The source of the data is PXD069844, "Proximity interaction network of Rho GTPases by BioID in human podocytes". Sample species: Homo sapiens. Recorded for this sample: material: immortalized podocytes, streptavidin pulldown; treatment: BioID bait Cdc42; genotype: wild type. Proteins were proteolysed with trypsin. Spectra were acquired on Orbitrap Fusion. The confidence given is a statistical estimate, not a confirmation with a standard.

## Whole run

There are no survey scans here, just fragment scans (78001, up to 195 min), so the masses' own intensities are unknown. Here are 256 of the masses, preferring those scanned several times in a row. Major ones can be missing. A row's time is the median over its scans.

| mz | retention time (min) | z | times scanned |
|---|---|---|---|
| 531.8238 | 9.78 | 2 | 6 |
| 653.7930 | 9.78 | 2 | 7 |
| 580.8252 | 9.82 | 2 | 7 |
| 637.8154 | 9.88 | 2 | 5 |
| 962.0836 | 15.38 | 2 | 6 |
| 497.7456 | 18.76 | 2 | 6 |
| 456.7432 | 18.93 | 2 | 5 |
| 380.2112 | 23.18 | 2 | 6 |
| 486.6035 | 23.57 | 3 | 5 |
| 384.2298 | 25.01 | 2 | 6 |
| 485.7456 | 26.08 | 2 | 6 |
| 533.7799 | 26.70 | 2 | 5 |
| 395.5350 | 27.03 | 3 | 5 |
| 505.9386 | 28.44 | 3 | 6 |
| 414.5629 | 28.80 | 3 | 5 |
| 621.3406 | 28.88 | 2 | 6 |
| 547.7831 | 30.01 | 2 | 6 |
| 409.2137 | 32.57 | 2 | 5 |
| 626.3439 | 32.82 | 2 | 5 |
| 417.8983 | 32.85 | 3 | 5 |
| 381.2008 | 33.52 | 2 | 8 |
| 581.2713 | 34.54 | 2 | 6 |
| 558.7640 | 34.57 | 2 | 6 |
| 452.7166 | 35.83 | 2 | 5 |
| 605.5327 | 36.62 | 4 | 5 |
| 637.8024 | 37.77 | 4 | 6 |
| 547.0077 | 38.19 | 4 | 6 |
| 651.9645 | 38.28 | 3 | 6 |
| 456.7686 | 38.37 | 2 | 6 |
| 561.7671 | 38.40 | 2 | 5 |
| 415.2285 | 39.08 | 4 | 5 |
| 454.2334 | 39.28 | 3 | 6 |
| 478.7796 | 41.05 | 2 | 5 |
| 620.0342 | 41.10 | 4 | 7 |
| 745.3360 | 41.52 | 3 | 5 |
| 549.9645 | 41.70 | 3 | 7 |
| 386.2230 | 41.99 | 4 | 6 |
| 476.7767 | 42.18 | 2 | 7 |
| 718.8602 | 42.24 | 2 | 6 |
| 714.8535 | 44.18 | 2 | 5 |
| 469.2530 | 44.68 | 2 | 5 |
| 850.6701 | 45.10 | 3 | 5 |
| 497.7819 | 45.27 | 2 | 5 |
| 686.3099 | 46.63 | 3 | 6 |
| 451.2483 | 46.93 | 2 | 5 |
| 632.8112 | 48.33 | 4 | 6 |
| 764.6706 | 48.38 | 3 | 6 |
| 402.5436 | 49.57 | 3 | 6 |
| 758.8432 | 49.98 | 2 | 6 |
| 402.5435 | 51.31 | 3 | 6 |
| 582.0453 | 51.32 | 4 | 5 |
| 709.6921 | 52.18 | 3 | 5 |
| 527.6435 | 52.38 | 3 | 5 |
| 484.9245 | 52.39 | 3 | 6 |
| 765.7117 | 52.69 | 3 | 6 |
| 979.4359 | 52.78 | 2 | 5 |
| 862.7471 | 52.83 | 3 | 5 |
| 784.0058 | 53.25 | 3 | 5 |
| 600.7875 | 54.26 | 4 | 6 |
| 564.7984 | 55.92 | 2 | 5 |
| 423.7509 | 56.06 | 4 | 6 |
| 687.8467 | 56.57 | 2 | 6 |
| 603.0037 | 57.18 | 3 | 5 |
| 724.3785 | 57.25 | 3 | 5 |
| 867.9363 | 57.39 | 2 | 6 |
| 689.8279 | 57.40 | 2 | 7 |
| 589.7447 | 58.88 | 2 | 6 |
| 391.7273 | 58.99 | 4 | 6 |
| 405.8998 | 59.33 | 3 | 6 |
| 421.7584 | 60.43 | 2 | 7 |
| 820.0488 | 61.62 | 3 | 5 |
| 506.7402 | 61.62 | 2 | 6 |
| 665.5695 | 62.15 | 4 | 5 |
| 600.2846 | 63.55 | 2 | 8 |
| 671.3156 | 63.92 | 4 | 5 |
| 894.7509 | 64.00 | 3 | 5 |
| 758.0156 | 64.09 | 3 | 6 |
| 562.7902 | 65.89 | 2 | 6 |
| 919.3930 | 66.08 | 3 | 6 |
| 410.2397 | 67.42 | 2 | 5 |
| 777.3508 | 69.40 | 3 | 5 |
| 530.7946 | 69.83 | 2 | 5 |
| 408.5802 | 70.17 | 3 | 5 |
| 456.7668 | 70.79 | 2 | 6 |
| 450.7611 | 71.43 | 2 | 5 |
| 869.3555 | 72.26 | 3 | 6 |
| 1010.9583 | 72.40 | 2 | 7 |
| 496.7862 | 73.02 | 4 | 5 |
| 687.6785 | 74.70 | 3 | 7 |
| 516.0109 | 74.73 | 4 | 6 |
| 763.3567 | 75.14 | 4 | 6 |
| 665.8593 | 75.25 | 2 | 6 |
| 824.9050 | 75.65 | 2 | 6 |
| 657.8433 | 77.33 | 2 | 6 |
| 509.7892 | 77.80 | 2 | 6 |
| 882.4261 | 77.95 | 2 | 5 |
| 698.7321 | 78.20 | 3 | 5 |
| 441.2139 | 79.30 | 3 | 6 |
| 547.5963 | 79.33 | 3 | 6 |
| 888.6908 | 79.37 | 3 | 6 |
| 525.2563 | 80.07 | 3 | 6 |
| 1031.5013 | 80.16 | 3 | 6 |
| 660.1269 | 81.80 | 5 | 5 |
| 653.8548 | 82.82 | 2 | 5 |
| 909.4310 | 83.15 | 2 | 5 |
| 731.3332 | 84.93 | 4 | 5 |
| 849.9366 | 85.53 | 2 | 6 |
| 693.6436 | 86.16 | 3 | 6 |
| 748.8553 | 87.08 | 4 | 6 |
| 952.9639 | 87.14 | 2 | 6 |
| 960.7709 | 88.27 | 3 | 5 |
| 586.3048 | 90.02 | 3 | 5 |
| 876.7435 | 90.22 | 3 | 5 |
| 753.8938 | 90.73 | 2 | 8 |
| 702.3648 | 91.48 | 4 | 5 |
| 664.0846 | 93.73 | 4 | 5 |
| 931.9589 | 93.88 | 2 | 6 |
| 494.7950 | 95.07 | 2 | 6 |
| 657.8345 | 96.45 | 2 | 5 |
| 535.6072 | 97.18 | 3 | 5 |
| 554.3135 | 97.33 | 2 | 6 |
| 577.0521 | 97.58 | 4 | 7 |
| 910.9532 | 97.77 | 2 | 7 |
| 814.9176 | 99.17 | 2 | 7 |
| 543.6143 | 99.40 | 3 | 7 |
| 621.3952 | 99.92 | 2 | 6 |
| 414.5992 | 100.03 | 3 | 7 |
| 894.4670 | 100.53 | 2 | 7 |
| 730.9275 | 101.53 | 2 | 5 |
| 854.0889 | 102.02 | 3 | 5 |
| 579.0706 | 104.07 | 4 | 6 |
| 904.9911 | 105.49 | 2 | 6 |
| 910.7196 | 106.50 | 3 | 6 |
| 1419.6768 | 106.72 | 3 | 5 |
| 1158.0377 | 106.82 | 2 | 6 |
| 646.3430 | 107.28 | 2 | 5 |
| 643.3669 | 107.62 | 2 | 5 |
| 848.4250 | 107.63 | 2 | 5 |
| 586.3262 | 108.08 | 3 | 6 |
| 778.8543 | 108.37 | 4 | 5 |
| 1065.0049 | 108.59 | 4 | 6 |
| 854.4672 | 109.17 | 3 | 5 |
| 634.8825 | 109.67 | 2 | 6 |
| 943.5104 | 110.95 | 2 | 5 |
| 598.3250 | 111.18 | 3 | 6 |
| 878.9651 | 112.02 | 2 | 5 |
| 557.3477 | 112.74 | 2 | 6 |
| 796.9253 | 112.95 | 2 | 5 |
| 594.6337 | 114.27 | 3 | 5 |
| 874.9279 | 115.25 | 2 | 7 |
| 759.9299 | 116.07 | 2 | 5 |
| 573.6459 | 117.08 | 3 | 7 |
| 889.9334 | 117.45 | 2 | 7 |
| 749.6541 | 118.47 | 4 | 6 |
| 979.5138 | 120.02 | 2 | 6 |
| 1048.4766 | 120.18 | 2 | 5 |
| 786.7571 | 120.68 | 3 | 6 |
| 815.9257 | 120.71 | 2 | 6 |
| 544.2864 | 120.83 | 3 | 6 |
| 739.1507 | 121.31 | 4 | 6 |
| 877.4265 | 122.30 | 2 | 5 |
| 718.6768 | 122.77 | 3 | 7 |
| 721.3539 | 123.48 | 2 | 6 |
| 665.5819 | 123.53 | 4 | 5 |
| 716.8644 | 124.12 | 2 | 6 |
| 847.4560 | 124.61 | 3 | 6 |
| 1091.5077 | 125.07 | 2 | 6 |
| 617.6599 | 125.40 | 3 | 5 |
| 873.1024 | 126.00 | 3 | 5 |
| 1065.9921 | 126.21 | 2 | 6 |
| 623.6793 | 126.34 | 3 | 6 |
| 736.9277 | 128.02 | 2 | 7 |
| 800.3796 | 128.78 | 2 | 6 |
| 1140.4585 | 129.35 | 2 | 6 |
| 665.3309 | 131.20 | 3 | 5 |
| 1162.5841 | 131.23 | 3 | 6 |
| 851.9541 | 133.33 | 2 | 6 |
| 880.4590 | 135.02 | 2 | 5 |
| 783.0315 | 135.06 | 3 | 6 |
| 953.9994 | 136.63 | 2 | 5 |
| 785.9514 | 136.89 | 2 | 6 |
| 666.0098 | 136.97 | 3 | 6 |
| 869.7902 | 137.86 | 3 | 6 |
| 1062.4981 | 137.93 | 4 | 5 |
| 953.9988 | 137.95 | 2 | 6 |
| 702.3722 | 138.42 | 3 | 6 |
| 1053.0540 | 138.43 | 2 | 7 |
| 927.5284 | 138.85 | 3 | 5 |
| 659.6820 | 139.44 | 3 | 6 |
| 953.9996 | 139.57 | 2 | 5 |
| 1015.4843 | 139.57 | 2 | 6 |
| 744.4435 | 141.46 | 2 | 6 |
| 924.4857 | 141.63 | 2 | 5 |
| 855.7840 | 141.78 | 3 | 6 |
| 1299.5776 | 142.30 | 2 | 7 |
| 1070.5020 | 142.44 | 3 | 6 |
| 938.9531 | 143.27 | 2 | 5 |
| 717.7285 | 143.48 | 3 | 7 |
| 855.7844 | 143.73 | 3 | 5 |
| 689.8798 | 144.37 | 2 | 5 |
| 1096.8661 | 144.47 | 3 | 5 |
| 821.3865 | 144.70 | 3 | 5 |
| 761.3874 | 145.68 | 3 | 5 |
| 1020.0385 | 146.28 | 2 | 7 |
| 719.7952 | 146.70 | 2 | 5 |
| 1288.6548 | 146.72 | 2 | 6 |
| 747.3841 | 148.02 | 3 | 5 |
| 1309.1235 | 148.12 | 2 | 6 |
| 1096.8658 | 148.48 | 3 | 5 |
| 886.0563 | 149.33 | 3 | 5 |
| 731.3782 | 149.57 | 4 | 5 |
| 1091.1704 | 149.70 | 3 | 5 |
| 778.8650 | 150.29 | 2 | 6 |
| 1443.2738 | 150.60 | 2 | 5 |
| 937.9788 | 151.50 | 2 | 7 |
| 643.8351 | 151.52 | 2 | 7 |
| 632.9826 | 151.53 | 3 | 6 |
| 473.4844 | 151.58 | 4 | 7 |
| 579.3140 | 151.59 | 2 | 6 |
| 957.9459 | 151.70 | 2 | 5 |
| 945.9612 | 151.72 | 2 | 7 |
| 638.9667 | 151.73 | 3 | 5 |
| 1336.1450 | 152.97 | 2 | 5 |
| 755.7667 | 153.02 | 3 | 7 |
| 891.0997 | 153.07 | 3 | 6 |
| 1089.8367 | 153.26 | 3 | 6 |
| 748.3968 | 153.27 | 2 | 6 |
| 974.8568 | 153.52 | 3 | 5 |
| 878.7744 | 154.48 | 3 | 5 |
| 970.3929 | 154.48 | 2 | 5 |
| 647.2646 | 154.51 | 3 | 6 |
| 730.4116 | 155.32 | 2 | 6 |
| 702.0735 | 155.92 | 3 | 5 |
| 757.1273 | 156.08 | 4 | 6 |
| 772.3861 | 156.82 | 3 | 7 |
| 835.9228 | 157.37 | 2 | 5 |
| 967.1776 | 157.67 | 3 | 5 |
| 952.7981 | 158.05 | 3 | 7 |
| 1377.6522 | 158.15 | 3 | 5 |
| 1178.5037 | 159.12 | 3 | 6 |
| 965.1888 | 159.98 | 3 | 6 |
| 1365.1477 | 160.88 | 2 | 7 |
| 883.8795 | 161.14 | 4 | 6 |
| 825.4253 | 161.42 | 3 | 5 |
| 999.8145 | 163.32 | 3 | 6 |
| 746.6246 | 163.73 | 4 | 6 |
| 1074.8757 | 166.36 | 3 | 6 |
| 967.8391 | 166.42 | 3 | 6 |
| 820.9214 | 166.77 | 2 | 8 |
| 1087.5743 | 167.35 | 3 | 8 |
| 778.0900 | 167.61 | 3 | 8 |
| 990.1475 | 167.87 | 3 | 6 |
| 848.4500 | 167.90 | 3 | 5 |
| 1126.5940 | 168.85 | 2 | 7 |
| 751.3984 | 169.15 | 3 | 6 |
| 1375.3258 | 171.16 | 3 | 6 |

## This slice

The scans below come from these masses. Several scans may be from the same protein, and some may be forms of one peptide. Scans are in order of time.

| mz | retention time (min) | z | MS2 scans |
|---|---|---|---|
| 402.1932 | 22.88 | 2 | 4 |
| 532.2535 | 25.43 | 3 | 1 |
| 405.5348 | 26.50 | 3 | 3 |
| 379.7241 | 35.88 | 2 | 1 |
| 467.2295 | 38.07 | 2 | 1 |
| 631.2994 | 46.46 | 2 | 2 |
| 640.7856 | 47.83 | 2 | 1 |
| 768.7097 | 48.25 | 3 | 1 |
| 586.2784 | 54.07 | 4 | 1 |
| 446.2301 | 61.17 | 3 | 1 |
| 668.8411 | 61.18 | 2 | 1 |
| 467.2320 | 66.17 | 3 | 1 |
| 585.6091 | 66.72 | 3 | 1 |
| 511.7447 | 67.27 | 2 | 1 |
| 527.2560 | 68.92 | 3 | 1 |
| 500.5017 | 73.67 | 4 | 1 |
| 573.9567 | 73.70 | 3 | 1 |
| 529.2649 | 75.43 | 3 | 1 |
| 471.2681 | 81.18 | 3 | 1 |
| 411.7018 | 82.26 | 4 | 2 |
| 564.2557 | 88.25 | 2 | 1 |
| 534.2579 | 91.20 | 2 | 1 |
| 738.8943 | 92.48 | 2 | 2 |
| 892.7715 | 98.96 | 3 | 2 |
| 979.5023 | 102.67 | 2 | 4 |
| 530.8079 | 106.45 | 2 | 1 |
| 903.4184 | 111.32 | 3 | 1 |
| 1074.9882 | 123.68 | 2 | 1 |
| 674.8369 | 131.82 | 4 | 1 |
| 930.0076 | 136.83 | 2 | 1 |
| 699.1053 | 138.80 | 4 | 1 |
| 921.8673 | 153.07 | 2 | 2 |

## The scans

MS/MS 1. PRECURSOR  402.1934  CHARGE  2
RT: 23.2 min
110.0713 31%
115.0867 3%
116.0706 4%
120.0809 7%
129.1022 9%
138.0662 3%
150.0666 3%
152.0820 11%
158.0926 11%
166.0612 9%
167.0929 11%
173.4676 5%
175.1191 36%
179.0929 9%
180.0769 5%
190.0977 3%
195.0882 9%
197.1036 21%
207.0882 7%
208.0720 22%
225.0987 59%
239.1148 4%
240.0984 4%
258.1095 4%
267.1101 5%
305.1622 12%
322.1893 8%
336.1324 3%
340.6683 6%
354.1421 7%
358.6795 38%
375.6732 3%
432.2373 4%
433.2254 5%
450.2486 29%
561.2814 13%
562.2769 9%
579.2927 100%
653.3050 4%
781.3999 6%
Suggested sequence: none found

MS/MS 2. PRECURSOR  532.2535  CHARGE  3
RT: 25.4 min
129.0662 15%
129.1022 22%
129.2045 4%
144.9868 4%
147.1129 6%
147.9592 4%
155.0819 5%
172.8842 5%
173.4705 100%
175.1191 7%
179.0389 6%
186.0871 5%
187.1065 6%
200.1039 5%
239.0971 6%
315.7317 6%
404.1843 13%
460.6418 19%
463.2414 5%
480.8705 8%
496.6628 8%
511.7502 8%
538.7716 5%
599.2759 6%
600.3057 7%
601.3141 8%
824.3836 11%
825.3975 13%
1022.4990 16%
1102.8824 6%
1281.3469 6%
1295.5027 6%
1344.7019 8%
Suggested sequence: GAAGGASTPTPQHGEEK (confidence 0.90)
Fragment assignments:
147.1129 y_1+
599.2759 y_5+
824.3836 y_7+
1022.4990 y_9+
511.7502 y_9++
129.0662 b_2+
200.1039 b_3+
129.1022 y_1-H2O+
404.1843 y_7-NH3++
186.0871 int AGG

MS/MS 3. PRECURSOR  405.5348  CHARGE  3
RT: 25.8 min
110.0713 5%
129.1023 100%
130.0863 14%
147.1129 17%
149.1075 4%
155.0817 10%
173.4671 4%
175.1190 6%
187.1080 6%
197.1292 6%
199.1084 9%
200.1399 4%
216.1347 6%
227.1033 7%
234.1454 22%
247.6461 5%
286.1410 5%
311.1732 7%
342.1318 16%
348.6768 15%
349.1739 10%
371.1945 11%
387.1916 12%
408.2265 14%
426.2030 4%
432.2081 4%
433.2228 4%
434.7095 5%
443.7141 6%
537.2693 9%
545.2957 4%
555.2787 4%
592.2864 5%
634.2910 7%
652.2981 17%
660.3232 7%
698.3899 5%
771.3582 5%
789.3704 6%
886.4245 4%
Suggested sequence: SPSVSSPEPAEK (confidence 0.85)
Fragment assignments:
147.1129 y_1+
371.1945 b_4+
771.3582 b_8+
129.1023 y_1-H2O+
130.0863 y_1-NH3+
555.2787 y_5-H2O+

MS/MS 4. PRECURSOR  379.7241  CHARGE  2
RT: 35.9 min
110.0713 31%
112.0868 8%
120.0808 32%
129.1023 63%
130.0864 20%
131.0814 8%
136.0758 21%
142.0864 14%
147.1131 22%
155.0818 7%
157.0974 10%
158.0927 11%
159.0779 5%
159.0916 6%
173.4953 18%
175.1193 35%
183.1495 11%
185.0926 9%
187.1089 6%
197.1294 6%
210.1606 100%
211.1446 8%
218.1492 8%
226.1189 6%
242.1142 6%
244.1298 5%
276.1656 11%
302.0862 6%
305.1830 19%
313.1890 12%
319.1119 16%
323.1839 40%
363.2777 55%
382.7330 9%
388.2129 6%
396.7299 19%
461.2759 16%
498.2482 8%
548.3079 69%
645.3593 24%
Suggested sequence: LPSGVSAK (confidence 0.99)
Fragment assignments:
147.1131 y_1+
218.1492 y_2+
305.1830 y_3+
461.2759 y_5+
548.3079 y_6+
645.3593 y_7+
323.1839 y_7++
211.1446 b_2+
129.1023 y_1-H2O+
130.0864 y_1-NH3+
183.1495 a_2+
226.1189 int SGV-H2O
242.1142 int PSG
244.1298 int SGV

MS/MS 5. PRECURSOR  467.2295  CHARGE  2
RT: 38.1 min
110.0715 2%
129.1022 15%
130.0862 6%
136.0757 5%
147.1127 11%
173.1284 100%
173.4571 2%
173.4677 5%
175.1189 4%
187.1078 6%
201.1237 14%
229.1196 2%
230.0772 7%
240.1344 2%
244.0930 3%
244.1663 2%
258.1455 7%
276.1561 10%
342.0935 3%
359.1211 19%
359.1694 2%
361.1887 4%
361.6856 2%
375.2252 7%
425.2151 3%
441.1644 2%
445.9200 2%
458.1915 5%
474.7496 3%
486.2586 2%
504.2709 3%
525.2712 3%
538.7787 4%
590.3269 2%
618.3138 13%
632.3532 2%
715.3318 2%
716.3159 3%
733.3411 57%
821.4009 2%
Suggested sequence: SLDNEVEK (confidence 0.99)
Fragment assignments:
147.1127 y_1+
276.1561 y_2+
375.2252 y_3+
504.2709 y_4+
618.3138 y_5+
733.3411 y_6+
201.1237 b_2+
129.1022 y_1-H2O+
130.0862 y_1-NH3+
258.1455 y_2-H2O+
486.2586 y_4-H2O+
715.3318 y_6-H2O+
716.3159 y_6-NH3+
173.1284 a_2+
229.1196 int LD
230.0772 int DN
244.0930 int NE
359.1211 int DNE
458.1915 int DNEV

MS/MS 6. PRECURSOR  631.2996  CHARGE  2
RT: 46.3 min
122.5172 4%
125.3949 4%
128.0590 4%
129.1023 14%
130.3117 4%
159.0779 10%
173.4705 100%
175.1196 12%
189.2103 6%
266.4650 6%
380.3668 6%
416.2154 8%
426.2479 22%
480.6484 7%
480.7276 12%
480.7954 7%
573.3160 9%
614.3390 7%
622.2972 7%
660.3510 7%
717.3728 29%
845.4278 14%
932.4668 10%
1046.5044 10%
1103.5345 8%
Suggested sequence: TGGGGSQGSFPGPR (confidence 0.99)
Fragment assignments:
175.1196 y_1+
426.2479 y_4+
573.3160 y_5+
660.3510 y_6+
717.3728 y_7+
845.4278 y_8+
932.4668 y_9+
1046.5044 y_11+
1103.5345 y_12+
159.0779 b_2+
622.2972 prec-H2O++

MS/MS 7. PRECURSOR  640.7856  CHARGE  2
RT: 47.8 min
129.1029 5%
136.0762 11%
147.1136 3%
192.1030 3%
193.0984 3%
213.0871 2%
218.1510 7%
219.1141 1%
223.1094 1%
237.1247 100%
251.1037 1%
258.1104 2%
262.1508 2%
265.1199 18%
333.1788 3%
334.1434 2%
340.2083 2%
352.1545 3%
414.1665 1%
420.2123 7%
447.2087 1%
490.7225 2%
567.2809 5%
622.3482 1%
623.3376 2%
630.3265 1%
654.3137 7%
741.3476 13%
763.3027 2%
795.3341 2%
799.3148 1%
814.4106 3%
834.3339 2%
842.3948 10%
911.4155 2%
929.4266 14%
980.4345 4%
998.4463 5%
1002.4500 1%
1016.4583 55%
Suggested sequence: TYSSTSSFSDAK (confidence 0.99)
Fragment assignments:
147.1136 y_1+
218.1510 y_2+
333.1788 y_3+
420.2123 y_4+
567.2809 y_5+
654.3137 y_6+
741.3476 y_7+
842.3948 y_8+
929.4266 y_9+
1016.4583 y_10+
265.1199 b_2+
352.1545 b_3+
129.1029 y_1-H2O+
911.4155 y_9-H2O+
998.4463 y_10-H2O+
334.1434 b_3-H2O+
237.1247 a_2+
223.1094 int YS-CO
251.1037 int YS
136.0762 immonium Y

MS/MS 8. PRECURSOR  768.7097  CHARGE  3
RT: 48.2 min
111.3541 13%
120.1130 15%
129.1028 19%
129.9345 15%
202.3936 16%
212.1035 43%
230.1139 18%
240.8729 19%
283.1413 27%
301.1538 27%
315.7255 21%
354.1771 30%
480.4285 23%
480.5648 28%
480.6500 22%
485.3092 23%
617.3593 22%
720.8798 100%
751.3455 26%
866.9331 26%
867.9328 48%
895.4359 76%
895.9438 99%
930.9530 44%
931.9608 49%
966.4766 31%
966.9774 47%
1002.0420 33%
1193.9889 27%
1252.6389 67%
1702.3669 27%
Suggested sequence: no reliable match

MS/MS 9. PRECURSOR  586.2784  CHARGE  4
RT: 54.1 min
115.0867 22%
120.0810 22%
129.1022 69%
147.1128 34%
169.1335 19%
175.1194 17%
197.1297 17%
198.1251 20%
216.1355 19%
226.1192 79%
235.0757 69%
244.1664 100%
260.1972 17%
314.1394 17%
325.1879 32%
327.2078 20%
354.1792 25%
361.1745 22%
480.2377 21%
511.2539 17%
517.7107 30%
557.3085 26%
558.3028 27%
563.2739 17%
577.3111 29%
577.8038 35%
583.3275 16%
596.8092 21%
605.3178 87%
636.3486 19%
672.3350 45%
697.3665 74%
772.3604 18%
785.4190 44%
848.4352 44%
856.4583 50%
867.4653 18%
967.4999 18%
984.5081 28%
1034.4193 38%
Suggested sequence: TC[Carboxymethyl]SKPSENEVPQQAIDSHSVK (confidence 0.90)
Fragment assignments:
147.1128 y_1+
557.3085 y_5+
672.3350 y_6+
785.4190 y_7+
856.4583 y_8+
984.5081 y_9+
605.3178 y_11++
1034.4193 b_9+
517.7107 b_9++
129.1022 y_1-H2O+
967.4999 y_9-NH3+
596.8092 y_11-NH3++
235.0757 a_2+
325.1879 int VPQ
354.1792 int PQQ

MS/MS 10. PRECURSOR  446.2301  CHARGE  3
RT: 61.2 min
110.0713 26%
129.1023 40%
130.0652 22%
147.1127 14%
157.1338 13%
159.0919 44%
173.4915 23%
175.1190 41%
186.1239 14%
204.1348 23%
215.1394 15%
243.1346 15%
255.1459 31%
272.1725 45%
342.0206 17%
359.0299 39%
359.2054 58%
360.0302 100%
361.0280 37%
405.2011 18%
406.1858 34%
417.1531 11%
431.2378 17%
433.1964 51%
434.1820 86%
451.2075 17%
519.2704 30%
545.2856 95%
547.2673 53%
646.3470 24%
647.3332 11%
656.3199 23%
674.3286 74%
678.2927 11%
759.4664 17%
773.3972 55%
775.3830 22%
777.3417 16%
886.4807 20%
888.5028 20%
Suggested sequence: QNAHIVEWSPR (confidence 0.99)
Fragment assignments:
175.1190 y_1+
272.1725 y_2+
359.2054 y_3+
545.2856 y_4+
674.3286 y_5+
773.3972 y_6+
886.4807 y_7+
451.2075 b_4+
255.1459 y_2-NH3+
656.3199 y_5-H2O+
433.1964 b_4-H2O+
434.1820 b_4-NH3+
547.2673 b_5-NH3+
775.3830 b_7-NH3+
110.0713 immonium H
159.0919 immonium W

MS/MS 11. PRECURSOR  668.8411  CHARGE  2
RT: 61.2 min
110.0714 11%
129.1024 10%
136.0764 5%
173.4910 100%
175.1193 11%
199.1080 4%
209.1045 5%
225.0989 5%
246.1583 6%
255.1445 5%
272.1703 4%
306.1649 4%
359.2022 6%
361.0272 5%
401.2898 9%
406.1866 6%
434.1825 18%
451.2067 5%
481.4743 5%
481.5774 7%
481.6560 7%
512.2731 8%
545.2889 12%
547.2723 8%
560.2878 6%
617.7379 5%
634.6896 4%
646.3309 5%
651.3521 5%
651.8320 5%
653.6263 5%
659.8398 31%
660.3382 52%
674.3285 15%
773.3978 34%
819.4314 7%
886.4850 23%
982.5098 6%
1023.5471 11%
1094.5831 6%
The same neutral mass as scan 10, at another charge and at about the same time. The peaks in common include that scan's b_4+, y_1+, y_2+, y_3+, y_4+, y_5+, y_6+ and y_7+.
Suggested sequence: QNAHIVEWSPR (confidence 0.99)
Fragment assignments:
175.1193 y_1+
272.1703 y_2+
359.2022 y_3+
545.2889 y_4+
674.3285 y_5+
773.3978 y_6+
886.4850 y_7+
1023.5471 y_8+
512.2731 y_8++
1094.5831 y_9+
451.2067 b_4+
255.1445 y_2-NH3+
225.0989 b_2-H2O+
434.1825 b_4-NH3+
547.2723 b_5-NH3+
646.3309 b_6-NH3+
659.8398 prec-H2O++
660.3382 prec-NH3++
209.1045 int AH
110.0714 immonium H

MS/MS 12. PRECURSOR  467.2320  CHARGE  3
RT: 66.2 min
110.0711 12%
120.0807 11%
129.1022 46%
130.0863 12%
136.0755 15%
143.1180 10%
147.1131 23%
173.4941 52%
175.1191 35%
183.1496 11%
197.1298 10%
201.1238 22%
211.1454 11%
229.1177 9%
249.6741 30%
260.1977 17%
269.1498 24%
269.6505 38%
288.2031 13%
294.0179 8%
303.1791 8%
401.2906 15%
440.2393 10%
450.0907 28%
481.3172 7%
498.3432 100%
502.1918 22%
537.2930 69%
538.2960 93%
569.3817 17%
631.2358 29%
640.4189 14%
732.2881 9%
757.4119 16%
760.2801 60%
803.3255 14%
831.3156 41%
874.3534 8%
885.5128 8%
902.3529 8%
Suggested sequence: DRDDEEAAPLLR (confidence 0.99)
Fragment assignments:
175.1191 y_1+
288.2031 y_2+
401.2906 y_3+
498.3432 y_4+
249.6741 y_4++
569.3817 y_5+
640.4189 y_6+
502.1918 b_4+
631.2358 b_5+
760.2801 b_6+
831.3156 b_7+
902.3529 b_8+
481.3172 y_4-NH3+
732.2881 a_6+
803.3255 a_7+
874.3534 a_8+

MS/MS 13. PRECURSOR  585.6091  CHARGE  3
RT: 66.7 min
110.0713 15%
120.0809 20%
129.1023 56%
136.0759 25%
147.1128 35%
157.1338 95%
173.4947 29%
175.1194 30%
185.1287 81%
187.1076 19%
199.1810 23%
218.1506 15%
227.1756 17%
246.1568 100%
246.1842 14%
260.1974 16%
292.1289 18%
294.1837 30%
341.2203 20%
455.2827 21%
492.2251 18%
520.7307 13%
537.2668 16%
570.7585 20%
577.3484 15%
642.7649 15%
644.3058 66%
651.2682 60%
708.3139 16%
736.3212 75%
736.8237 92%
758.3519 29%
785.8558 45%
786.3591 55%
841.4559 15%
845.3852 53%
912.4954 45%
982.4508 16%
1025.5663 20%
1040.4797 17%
Suggested sequence: ALVGIC[Carboxymethyl]TGHSNPGEDAR (confidence 0.99)
Fragment assignments:
175.1194 y_1+
246.1568 y_2+
644.3058 y_6+
758.3519 y_7+
845.3852 y_8+
982.4508 y_9+
570.7585 y_11++
651.2682 y_12++
736.3212 y_14++
785.8558 y_15++
185.1287 b_2+
341.2203 b_4+
642.7649 y_12-NH3++
157.1338 a_2+
110.0713 immonium H
736.8237 y_14++ M+1
786.3591 y_15++ M+1

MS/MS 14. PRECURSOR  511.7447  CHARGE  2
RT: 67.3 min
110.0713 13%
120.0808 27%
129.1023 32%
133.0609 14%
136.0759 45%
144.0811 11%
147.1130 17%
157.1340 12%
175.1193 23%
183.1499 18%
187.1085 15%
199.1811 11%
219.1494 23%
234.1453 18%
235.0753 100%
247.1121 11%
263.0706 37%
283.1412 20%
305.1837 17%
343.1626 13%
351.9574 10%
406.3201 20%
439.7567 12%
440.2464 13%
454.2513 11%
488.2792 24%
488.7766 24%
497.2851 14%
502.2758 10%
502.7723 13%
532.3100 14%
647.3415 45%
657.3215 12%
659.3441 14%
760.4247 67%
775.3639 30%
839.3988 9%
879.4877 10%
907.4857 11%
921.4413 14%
Suggested sequence: TC[Carboxymethyl]LDNLASK (confidence 0.99)
Fragment assignments:
147.1130 y_1+
234.1453 y_2+
305.1837 y_3+
532.3100 y_5+
647.3415 y_6+
760.4247 y_7+
921.4413 y_8+
263.0706 b_2+
129.1023 y_1-H2O+
235.0753 a_2+
343.1626 int LDN

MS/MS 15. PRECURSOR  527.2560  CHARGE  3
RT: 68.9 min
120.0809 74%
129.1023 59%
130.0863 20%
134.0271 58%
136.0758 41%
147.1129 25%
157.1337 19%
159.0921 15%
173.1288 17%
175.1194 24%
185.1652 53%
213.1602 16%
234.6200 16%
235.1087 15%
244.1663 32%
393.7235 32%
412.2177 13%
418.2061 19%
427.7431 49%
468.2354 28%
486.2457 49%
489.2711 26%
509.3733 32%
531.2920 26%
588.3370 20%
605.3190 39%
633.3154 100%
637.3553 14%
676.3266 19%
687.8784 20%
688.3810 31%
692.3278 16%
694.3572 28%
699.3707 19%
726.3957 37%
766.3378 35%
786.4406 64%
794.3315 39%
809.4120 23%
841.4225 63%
Suggested sequence: RNQSFC[Carboxymethyl]PTVNLDK (confidence 0.99)
Fragment assignments:
147.1129 y_1+
489.2711 y_4+
588.3370 y_5+
786.4406 y_7+
393.7235 y_7++
486.2457 b_4+
633.3154 b_5+
794.3315 b_6+
129.1023 y_1-H2O+
130.0863 y_1-NH3+
468.2354 b_4-H2O+
234.6200 b_4-H2O++
605.3190 a_5+
766.3378 a_6+
120.0809 immonium F

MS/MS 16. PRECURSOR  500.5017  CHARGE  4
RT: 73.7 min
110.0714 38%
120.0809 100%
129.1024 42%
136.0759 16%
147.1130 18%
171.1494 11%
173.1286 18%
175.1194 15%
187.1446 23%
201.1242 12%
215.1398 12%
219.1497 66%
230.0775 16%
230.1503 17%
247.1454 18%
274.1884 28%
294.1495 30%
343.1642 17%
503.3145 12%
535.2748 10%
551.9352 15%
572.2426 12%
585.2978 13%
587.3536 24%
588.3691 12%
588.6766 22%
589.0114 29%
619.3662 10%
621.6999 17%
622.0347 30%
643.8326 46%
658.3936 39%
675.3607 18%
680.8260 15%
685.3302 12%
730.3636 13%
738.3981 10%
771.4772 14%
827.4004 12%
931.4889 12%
Suggested sequence: FVVTGSKDETIHIYDM[Oxidation]K (confidence 0.90)
Fragment assignments:
147.1130 y_1+
294.1495 y_2+
572.2426 y_4+
685.3302 y_5+
343.1642 y_5++
827.4004 y_14++
551.9352 y_14+++
247.1454 b_2+
129.1024 y_1-H2O+
230.1503 y_2-CH4SO+
219.1497 a_2+
110.0714 immonium H
120.0809 immonium F
136.0759 immonium Y

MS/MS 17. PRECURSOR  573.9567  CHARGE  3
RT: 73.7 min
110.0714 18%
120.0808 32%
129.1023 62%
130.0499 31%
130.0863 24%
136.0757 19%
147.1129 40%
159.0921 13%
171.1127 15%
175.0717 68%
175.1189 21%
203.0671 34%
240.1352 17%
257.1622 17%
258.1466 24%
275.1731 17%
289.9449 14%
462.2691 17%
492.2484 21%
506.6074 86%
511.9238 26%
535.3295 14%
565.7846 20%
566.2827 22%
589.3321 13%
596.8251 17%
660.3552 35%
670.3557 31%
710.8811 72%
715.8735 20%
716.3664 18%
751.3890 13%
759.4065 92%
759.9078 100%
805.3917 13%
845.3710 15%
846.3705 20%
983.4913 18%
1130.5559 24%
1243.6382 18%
Suggested sequence: DSPTQEREELFIQK (confidence 0.90)
Fragment assignments:
147.1129 y_1+
275.1731 y_2+
535.3295 y_4+
660.3552 y_10++
710.8811 y_11++
759.4065 y_12++
506.6074 y_12+++
203.0671 b_2+
129.1023 y_1-H2O+
130.0863 y_1-NH3+
257.1622 y_2-H2O+
258.1466 y_2-NH3+
175.0717 a_2+
120.0808 immonium F
759.9078 y_12++ M+1

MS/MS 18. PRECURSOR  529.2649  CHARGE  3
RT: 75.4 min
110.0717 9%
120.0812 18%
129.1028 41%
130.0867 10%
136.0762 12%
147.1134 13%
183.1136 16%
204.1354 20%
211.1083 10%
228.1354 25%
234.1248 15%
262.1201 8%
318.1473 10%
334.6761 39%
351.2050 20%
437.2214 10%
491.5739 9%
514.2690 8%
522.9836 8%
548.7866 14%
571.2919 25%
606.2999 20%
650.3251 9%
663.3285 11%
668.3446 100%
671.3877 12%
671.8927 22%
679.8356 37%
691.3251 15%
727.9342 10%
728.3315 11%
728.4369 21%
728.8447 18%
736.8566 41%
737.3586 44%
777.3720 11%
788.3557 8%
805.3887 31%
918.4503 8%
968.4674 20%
Suggested sequence: INFDKYHPGYFGK (confidence 0.99)
Fragment assignments:
147.1134 y_1+
204.1354 y_2+
351.2050 y_3+
514.2690 y_4+
571.2919 y_5+
668.3446 y_6+
334.6761 y_6++
968.4674 y_8+
548.7866 y_9++
606.2999 y_10++
679.8356 y_11++
736.8566 y_12++
491.5739 y_12+++
228.1354 b_2+
918.4503 b_7+
129.1028 y_1-H2O+
130.0867 y_1-NH3+
211.1083 b_2-NH3+
234.1248 int NF-CO
262.1201 int NF
318.1473 int PGY
110.0717 immonium H
120.0812 immonium F
136.0762 immonium Y
737.3586 y_12++ M+1

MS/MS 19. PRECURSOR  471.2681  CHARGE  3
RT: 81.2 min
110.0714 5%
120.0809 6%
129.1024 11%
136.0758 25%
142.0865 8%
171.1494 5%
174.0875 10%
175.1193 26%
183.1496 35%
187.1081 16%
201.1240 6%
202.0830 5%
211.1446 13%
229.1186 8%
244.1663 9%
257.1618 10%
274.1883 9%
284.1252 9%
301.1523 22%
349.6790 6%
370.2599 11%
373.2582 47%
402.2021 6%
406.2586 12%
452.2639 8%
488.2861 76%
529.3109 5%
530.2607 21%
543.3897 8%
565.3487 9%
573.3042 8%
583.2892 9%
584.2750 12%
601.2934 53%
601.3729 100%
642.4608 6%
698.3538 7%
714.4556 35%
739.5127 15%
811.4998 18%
Suggested sequence: NK[Carboxymethyl]TGAAPIIDVVR (confidence 0.75)
Fragment assignments:
175.1193 y_1+
274.1883 y_2+
373.2582 y_3+
488.2861 y_4+
601.3729 y_5+
714.4556 y_6+
811.4998 y_7+
406.2586 y_7++
301.1523 b_2+
402.2021 b_3+
530.2607 b_5+
601.2934 b_6+
698.3538 b_7+
349.6790 b_7++
257.1618 y_2-NH3+
284.1252 b_2-NH3+
583.2892 b_6-H2O+
584.2750 b_6-NH3+
573.3042 a_6+
183.1496 int PI-CO
201.1240 int ID-CO
211.1446 int PI
229.1186 int ID

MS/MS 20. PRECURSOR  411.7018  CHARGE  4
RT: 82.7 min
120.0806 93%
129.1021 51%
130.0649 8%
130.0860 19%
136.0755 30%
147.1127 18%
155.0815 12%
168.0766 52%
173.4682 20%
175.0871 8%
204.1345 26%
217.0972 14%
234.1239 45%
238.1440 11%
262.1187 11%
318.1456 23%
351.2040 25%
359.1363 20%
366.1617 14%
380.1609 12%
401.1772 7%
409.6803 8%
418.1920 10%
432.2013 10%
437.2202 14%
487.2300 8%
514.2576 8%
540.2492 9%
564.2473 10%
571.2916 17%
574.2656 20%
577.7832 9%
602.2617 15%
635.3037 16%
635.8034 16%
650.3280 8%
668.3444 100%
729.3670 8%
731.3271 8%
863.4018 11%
Suggested sequence: unknown

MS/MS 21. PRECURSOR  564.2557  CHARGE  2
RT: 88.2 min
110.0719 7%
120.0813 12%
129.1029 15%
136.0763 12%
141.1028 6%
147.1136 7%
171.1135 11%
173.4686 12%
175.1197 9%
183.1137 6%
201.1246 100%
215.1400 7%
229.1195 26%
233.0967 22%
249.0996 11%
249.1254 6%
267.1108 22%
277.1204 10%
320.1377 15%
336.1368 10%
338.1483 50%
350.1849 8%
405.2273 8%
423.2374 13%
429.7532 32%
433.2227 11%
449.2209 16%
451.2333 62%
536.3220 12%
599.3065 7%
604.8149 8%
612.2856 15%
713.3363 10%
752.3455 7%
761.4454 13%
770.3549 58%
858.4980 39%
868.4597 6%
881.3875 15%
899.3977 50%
Suggested sequence: DLEGTYLC[Carboxymethyl]R (confidence 0.99)
Fragment assignments:
175.1197 y_1+
336.1368 y_2+
449.2209 y_3+
612.2856 y_4+
713.3363 y_5+
770.3549 y_6+
899.3977 y_7+
229.1195 b_2+
752.3455 y_6-H2O+
881.3875 y_7-H2O+
201.1246 a_2+
136.0763 immonium Y

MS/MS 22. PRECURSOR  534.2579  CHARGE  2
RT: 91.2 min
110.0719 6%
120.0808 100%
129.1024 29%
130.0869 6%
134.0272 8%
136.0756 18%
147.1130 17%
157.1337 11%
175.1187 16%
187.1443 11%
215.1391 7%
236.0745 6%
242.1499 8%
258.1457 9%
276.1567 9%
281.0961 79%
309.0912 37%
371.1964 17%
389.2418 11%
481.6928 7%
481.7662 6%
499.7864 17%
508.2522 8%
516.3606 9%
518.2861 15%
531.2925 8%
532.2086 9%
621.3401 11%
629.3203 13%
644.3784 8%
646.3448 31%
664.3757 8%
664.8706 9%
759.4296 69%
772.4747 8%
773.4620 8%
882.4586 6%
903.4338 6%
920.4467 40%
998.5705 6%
Suggested sequence: FC[Carboxymethyl]IQEIEK (confidence 0.99)
Fragment assignments:
147.1130 y_1+
276.1567 y_2+
389.2418 y_3+
518.2861 y_4+
646.3448 y_5+
759.4296 y_6+
920.4467 y_7+
309.0912 b_2+
129.1024 y_1-H2O+
130.0869 y_1-NH3+
258.1457 y_2-H2O+
629.3203 y_5-NH3+
281.0961 a_2+
242.1499 int IQ
371.1964 int IQE
532.2086 int C[Carboxymethyl]IQE
120.0808 immonium F

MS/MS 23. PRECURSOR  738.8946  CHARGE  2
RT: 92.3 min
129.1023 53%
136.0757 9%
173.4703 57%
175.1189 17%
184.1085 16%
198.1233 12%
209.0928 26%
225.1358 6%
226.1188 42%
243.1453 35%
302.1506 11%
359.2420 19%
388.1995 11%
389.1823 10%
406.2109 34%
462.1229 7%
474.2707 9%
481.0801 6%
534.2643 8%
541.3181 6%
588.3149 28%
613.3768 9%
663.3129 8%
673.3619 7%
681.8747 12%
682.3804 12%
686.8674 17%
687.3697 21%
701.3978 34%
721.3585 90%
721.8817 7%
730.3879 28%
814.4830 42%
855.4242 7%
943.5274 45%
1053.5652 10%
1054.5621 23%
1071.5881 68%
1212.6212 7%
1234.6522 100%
Suggested sequence: NKYQELINDIAR (confidence 0.99)
Fragment assignments:
175.1189 y_1+
359.2420 y_3+
474.2707 y_4+
588.3149 y_5+
701.3978 y_6+
814.4830 y_7+
943.5274 y_8+
1071.5881 y_9+
1234.6522 y_10+
681.8747 y_11++
243.1453 b_2+
406.2109 b_3+
534.2643 b_4+
663.3129 b_5+
1053.5652 y_9-H2O+
1054.5621 y_9-NH3+
673.3619 y_11-NH3++
225.1358 b_2-H2O+
226.1188 b_2-NH3+
388.1995 b_3-H2O+
389.1823 b_3-NH3+
730.3879 prec-NH3++
136.0757 immonium Y
682.3804 y_11++ M+1

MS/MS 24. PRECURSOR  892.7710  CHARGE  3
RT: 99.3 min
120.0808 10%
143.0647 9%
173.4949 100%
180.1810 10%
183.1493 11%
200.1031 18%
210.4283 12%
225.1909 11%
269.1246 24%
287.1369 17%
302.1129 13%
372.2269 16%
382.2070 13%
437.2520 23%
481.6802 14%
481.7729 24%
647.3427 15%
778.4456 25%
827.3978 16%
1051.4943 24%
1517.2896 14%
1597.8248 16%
Suggested sequence: AQSLPSDQPVGTFSPLTTSDTSSPQK (confidence 0.60)
Fragment assignments:
372.2269 y_3+
647.3427 y_6+
1051.4943 y_10+
200.1031 b_2+
287.1369 b_3+
827.3978 b_8+
269.1246 b_3-H2O+
382.2070 b_4-H2O+
120.0808 immonium F

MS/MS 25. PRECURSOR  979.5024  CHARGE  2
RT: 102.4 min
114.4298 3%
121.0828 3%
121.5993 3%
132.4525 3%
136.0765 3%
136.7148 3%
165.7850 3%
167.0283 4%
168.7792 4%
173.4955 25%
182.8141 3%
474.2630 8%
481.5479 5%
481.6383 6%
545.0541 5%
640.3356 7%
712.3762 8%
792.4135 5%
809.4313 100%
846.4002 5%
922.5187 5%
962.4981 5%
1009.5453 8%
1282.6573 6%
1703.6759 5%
Suggested sequence: STTSLSVSWSIPPPQQSR (confidence 0.90)
Fragment assignments:
712.3762 y_6+
809.4313 y_7+
922.5187 y_8+
1009.5453 y_9+
1282.6573 y_11+

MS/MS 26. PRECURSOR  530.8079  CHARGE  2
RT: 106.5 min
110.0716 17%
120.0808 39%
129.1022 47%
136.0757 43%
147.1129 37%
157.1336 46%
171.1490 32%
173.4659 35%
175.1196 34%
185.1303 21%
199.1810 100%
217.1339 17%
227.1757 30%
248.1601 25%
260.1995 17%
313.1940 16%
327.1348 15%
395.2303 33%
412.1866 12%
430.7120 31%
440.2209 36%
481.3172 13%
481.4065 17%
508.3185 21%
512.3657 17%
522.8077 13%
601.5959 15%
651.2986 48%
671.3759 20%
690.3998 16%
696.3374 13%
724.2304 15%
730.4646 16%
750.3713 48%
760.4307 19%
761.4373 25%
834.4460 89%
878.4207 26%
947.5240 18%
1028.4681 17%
Suggested sequence: ILYYIFTK (confidence 0.99)
Fragment assignments:
147.1129 y_1+
248.1601 y_2+
395.2303 y_3+
508.3185 y_4+
671.3759 y_5+
834.4460 y_6+
947.5240 y_7+
227.1757 b_2+
129.1022 y_1-H2O+
199.1810 a_2+
440.2209 int LYY
120.0808 immonium F
136.0757 immonium Y

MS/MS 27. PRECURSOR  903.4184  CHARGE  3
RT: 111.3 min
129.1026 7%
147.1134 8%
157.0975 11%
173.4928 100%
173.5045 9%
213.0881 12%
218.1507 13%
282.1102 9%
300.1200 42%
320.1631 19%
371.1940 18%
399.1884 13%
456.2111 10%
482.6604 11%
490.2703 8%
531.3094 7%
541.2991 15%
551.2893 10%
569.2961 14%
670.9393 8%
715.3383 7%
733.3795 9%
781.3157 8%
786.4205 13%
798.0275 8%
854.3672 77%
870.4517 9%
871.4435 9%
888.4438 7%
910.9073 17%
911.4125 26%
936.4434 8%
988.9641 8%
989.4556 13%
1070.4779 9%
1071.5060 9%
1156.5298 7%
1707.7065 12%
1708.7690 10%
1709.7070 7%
Suggested sequence: SPDVGLYGVIPEC[Carboxymethyl]GETYHSDLAEAK (confidence 0.90)
Fragment assignments:
147.1134 y_1+
218.1507 y_2+
531.3094 y_5+
733.3795 y_7+
1707.7065 y_15+
854.3672 y_15++
910.9073 y_16++
988.9641 y_18++
1070.4779 y_19++
300.1200 b_3+
399.1884 b_4+
456.2111 b_5+
569.2961 b_6+
888.4438 b_9+
129.1026 y_1-H2O+
282.1102 b_3-H2O+
551.2893 b_6-H2O+
157.0975 a_2+
371.1940 a_4+
541.2991 a_6+
213.0881 int PD
320.1631 int YGV
911.4125 y_16++ M+1

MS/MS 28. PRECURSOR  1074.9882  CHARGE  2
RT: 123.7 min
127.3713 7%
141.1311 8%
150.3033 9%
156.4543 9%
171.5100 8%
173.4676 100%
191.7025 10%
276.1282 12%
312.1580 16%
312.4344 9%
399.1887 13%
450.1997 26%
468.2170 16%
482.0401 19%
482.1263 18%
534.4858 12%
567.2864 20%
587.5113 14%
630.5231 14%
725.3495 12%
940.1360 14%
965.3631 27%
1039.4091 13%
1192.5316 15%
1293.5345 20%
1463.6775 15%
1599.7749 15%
Suggested sequence: [Gln->pyro-Glu]-QLSSSVTGLTNIEEENC[Carboxymethyl]QR (confidence 0.60)
Fragment assignments:
965.3631 y_7+
1293.5345 y_10+
312.1580 b_3+
399.1887 b_4+
468.2170 b_5-H2O+
567.2864 b_6-H2O+
725.3495 b_8-H2O+

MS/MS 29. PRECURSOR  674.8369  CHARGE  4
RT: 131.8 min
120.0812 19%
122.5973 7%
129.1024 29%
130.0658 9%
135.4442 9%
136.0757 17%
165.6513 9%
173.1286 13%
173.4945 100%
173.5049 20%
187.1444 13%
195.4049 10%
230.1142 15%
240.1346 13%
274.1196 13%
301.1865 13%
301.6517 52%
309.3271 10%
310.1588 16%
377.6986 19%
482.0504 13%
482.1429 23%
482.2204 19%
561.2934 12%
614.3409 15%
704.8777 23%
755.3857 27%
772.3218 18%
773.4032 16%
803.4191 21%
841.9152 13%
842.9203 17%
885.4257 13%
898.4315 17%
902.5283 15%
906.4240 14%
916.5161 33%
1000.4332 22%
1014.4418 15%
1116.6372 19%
Suggested sequence: LKWENTLENC[Carboxymethyl]YQSILELEKER (confidence 0.90)
Fragment assignments:
561.2934 y_4+
803.4191 y_6+
916.5161 y_7+
1116.6372 y_9+
841.9152 y_13++
906.4240 y_14++
614.3409 y_10-NH3++
755.3857 b_6-NH3+
377.6986 b_6-H2O++
136.0757 immonium Y

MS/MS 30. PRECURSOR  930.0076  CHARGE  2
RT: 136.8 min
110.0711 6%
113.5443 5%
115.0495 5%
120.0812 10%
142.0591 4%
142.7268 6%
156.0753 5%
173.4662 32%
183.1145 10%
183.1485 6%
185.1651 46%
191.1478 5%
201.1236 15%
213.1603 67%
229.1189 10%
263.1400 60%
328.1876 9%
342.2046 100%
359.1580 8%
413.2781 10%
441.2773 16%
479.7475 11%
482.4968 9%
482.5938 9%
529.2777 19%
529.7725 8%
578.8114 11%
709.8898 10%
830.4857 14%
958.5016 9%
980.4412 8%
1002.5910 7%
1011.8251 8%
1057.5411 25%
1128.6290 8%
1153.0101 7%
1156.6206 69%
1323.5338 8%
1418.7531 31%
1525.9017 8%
Suggested sequence: [Formyl]-LSVISSNTLRGRSPTSR (confidence 0.25)
Fragment assignments:
1418.7531 y_13+
709.8898 y_13++
229.1189 b_2+
328.1876 b_3+
441.2773 b_4+
1156.6206 b_11+
578.8114 b_11++
529.2777 y_5-H2O+
201.1236 a_2+
413.2781 a_4+

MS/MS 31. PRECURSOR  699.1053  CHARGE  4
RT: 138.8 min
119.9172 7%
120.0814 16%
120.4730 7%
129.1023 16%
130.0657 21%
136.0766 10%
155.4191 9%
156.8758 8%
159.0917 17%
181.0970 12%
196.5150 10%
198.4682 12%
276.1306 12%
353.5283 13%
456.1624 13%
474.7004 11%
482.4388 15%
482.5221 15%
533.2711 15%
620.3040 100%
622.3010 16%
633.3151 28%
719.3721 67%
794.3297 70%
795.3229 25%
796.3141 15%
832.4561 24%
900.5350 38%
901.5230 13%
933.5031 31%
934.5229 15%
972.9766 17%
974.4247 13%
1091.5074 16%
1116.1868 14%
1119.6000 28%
Suggested sequence: RNQSFC[Carboxymethyl]PTVNLDKLWTLVSEQTR (confidence 0.90)
Fragment assignments:
533.2711 y_4+
620.3040 y_5+
719.3721 y_6+
832.4561 y_7+
933.5031 y_8+
633.3151 b_5+
794.3297 b_6+
1091.5074 b_9+
974.4247 b_8-H2O+
972.9766 b_16-NH3++
120.0814 immonium F
159.0917 immonium W

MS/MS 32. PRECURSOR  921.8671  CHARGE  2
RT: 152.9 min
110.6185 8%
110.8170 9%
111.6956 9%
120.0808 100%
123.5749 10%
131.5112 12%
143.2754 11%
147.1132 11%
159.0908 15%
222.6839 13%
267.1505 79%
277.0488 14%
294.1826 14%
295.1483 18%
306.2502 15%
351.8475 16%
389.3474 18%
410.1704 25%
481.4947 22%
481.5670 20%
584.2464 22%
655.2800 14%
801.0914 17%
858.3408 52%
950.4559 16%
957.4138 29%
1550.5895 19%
Suggested sequence: FFDC[Carboxymethyl]DSLVC[Carboxymethyl]LC[Carboxymethyl]EFK (confidence 0.99)
Fragment assignments:
147.1132 y_1+
294.1826 y_2+
584.2464 y_4+
858.3408 y_6+
957.4138 y_7+
295.1483 b_2+
410.1704 b_3+
267.1505 a_2+
277.0488 int DC[Carboxymethyl]
120.0808 immonium F

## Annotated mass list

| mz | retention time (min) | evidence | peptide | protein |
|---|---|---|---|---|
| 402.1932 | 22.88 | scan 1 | unknown | - |
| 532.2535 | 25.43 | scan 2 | GAAGGASTPTPQHGEEK | LZTS3 |
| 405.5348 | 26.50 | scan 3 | SPSVSSPEPAEK | SRRM2 |
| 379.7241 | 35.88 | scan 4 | LPSGVSAK | RRP12 |
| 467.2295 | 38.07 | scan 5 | SLDNEVEK | NOSTRIN |
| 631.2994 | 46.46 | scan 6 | TGGGGSQGSFPGPR | LZTS3 |
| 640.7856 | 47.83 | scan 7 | TYSSTSSFSDAK | NOSTRIN |
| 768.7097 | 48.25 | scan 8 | unknown | - |
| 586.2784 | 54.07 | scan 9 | TC[Carboxymethyl]SKPSENEVPQQAIDSHSVK | TACC1 |
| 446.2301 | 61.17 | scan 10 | QNAHIVEWSPR | PAK1IP1 |
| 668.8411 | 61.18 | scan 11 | QNAHIVEWSPR | PAK1IP1 |
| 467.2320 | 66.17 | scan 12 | DRDDEEAAPLLR | CLCN7 |
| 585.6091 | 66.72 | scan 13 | ALVGIC[Carboxymethyl]TGHSNPGEDAR | RFTN1 |
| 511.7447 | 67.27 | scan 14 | TC[Carboxymethyl]LDNLASK | IQGAP1 |
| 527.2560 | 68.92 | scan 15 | RNQSFC[Carboxymethyl]PTVNLDK | RPL27A |
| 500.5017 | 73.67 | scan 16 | FVVTGSKDETIHIYDM[Oxidation]K | PAK1IP1 |
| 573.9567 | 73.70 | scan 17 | DSPTQEREELFIQK | PPP2R5D |
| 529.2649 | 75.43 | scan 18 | INFDKYHPGYFGK | RPL27A |
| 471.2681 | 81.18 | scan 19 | NK[Carboxymethyl]TGAAPIIDVVR (uncertain) | RPL27A, if the peptide is right |
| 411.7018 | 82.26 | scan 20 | unknown | - |
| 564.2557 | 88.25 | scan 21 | DLEGTYLC[Carboxymethyl]R | ICAM1 |
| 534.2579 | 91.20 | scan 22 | FC[Carboxymethyl]IQEIEK | RRP12 |
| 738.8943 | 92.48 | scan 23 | NKYQELINDIAR | IQGAP1 |
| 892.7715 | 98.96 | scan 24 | AQSLPSDQPVGTFSPLTTSDTSSPQK (uncertain) | PAK6, if the peptide is right |
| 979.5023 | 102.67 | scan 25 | STTSLSVSWSIPPPQQSR | EPHA2 |
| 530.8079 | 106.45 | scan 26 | ILYYIFTK | LENG8 |
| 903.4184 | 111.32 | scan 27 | SPDVGLYGVIPEC[Carboxymethyl]GETYHSDLAEAK | IQGAP1 |
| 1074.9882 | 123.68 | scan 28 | [Gln->pyro-Glu]-QLSSSVTGLTNIEEENC[Carboxymethyl]QR (uncertain) | IQGAP1, if the peptide is right |
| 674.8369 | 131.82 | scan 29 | LKWENTLENC[Carboxymethyl]YQSILELEKER | NOSTRIN |
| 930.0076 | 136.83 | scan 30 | [Formyl]-LSVISSNTLRGRSPTSR (only a guess) | PAK6, if the peptide is right |
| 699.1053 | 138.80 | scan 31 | RNQSFC[Carboxymethyl]PTVNLDKLWTLVSEQTR | RPL27A |
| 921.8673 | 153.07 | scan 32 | FFDC[Carboxymethyl]DSLVC[Carboxymethyl]LC[Carboxymethyl]EFK | PAK1IP1 |

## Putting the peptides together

- Scans 2 and 6: 2 peptides of Leucine zipper putative tumor suppressor 3 (LZTS3, O60299). These scans cover residues 59-72 and 641-657 of its 673 residues.
- Scans 4 and 22: 2 peptides of RRP12-like protein (RRP12, Q5JTH9). These scans cover residues 7-14 and 287-294 of its 1297 residues.
- Scans 5, 7 and 29: 3 peptides of Nostrin (NOSTRIN, Q8IVI9). These scans cover residues 114-121, 199-219 and 329-340 of its 506 residues.
- Scans 10, 11, 16 and 32: 3 peptides of p21-activated protein kinase-interacting protein 1 (PAK1IP1, Q9NWT1). These scans cover residues 54-70, 165-175 and 229-242 of its 392 residues.
- Scans 14, 23 and 27: 3 peptides of Ras GTPase-activating-like protein IQGAP1 (IQGAP1, P46940). These scans cover residues 648-672, 1476-1487 and 1533-1541 of its 1657 residues. Scan 28 may belong here too.
- Scans 15, 18 and 31: 3 peptides of Large ribosomal subunit protein uL15 (RPL27A, P46776). These scans cover residues 43-55 and 65-87 of its 148 residues. Scan 19 may belong here too.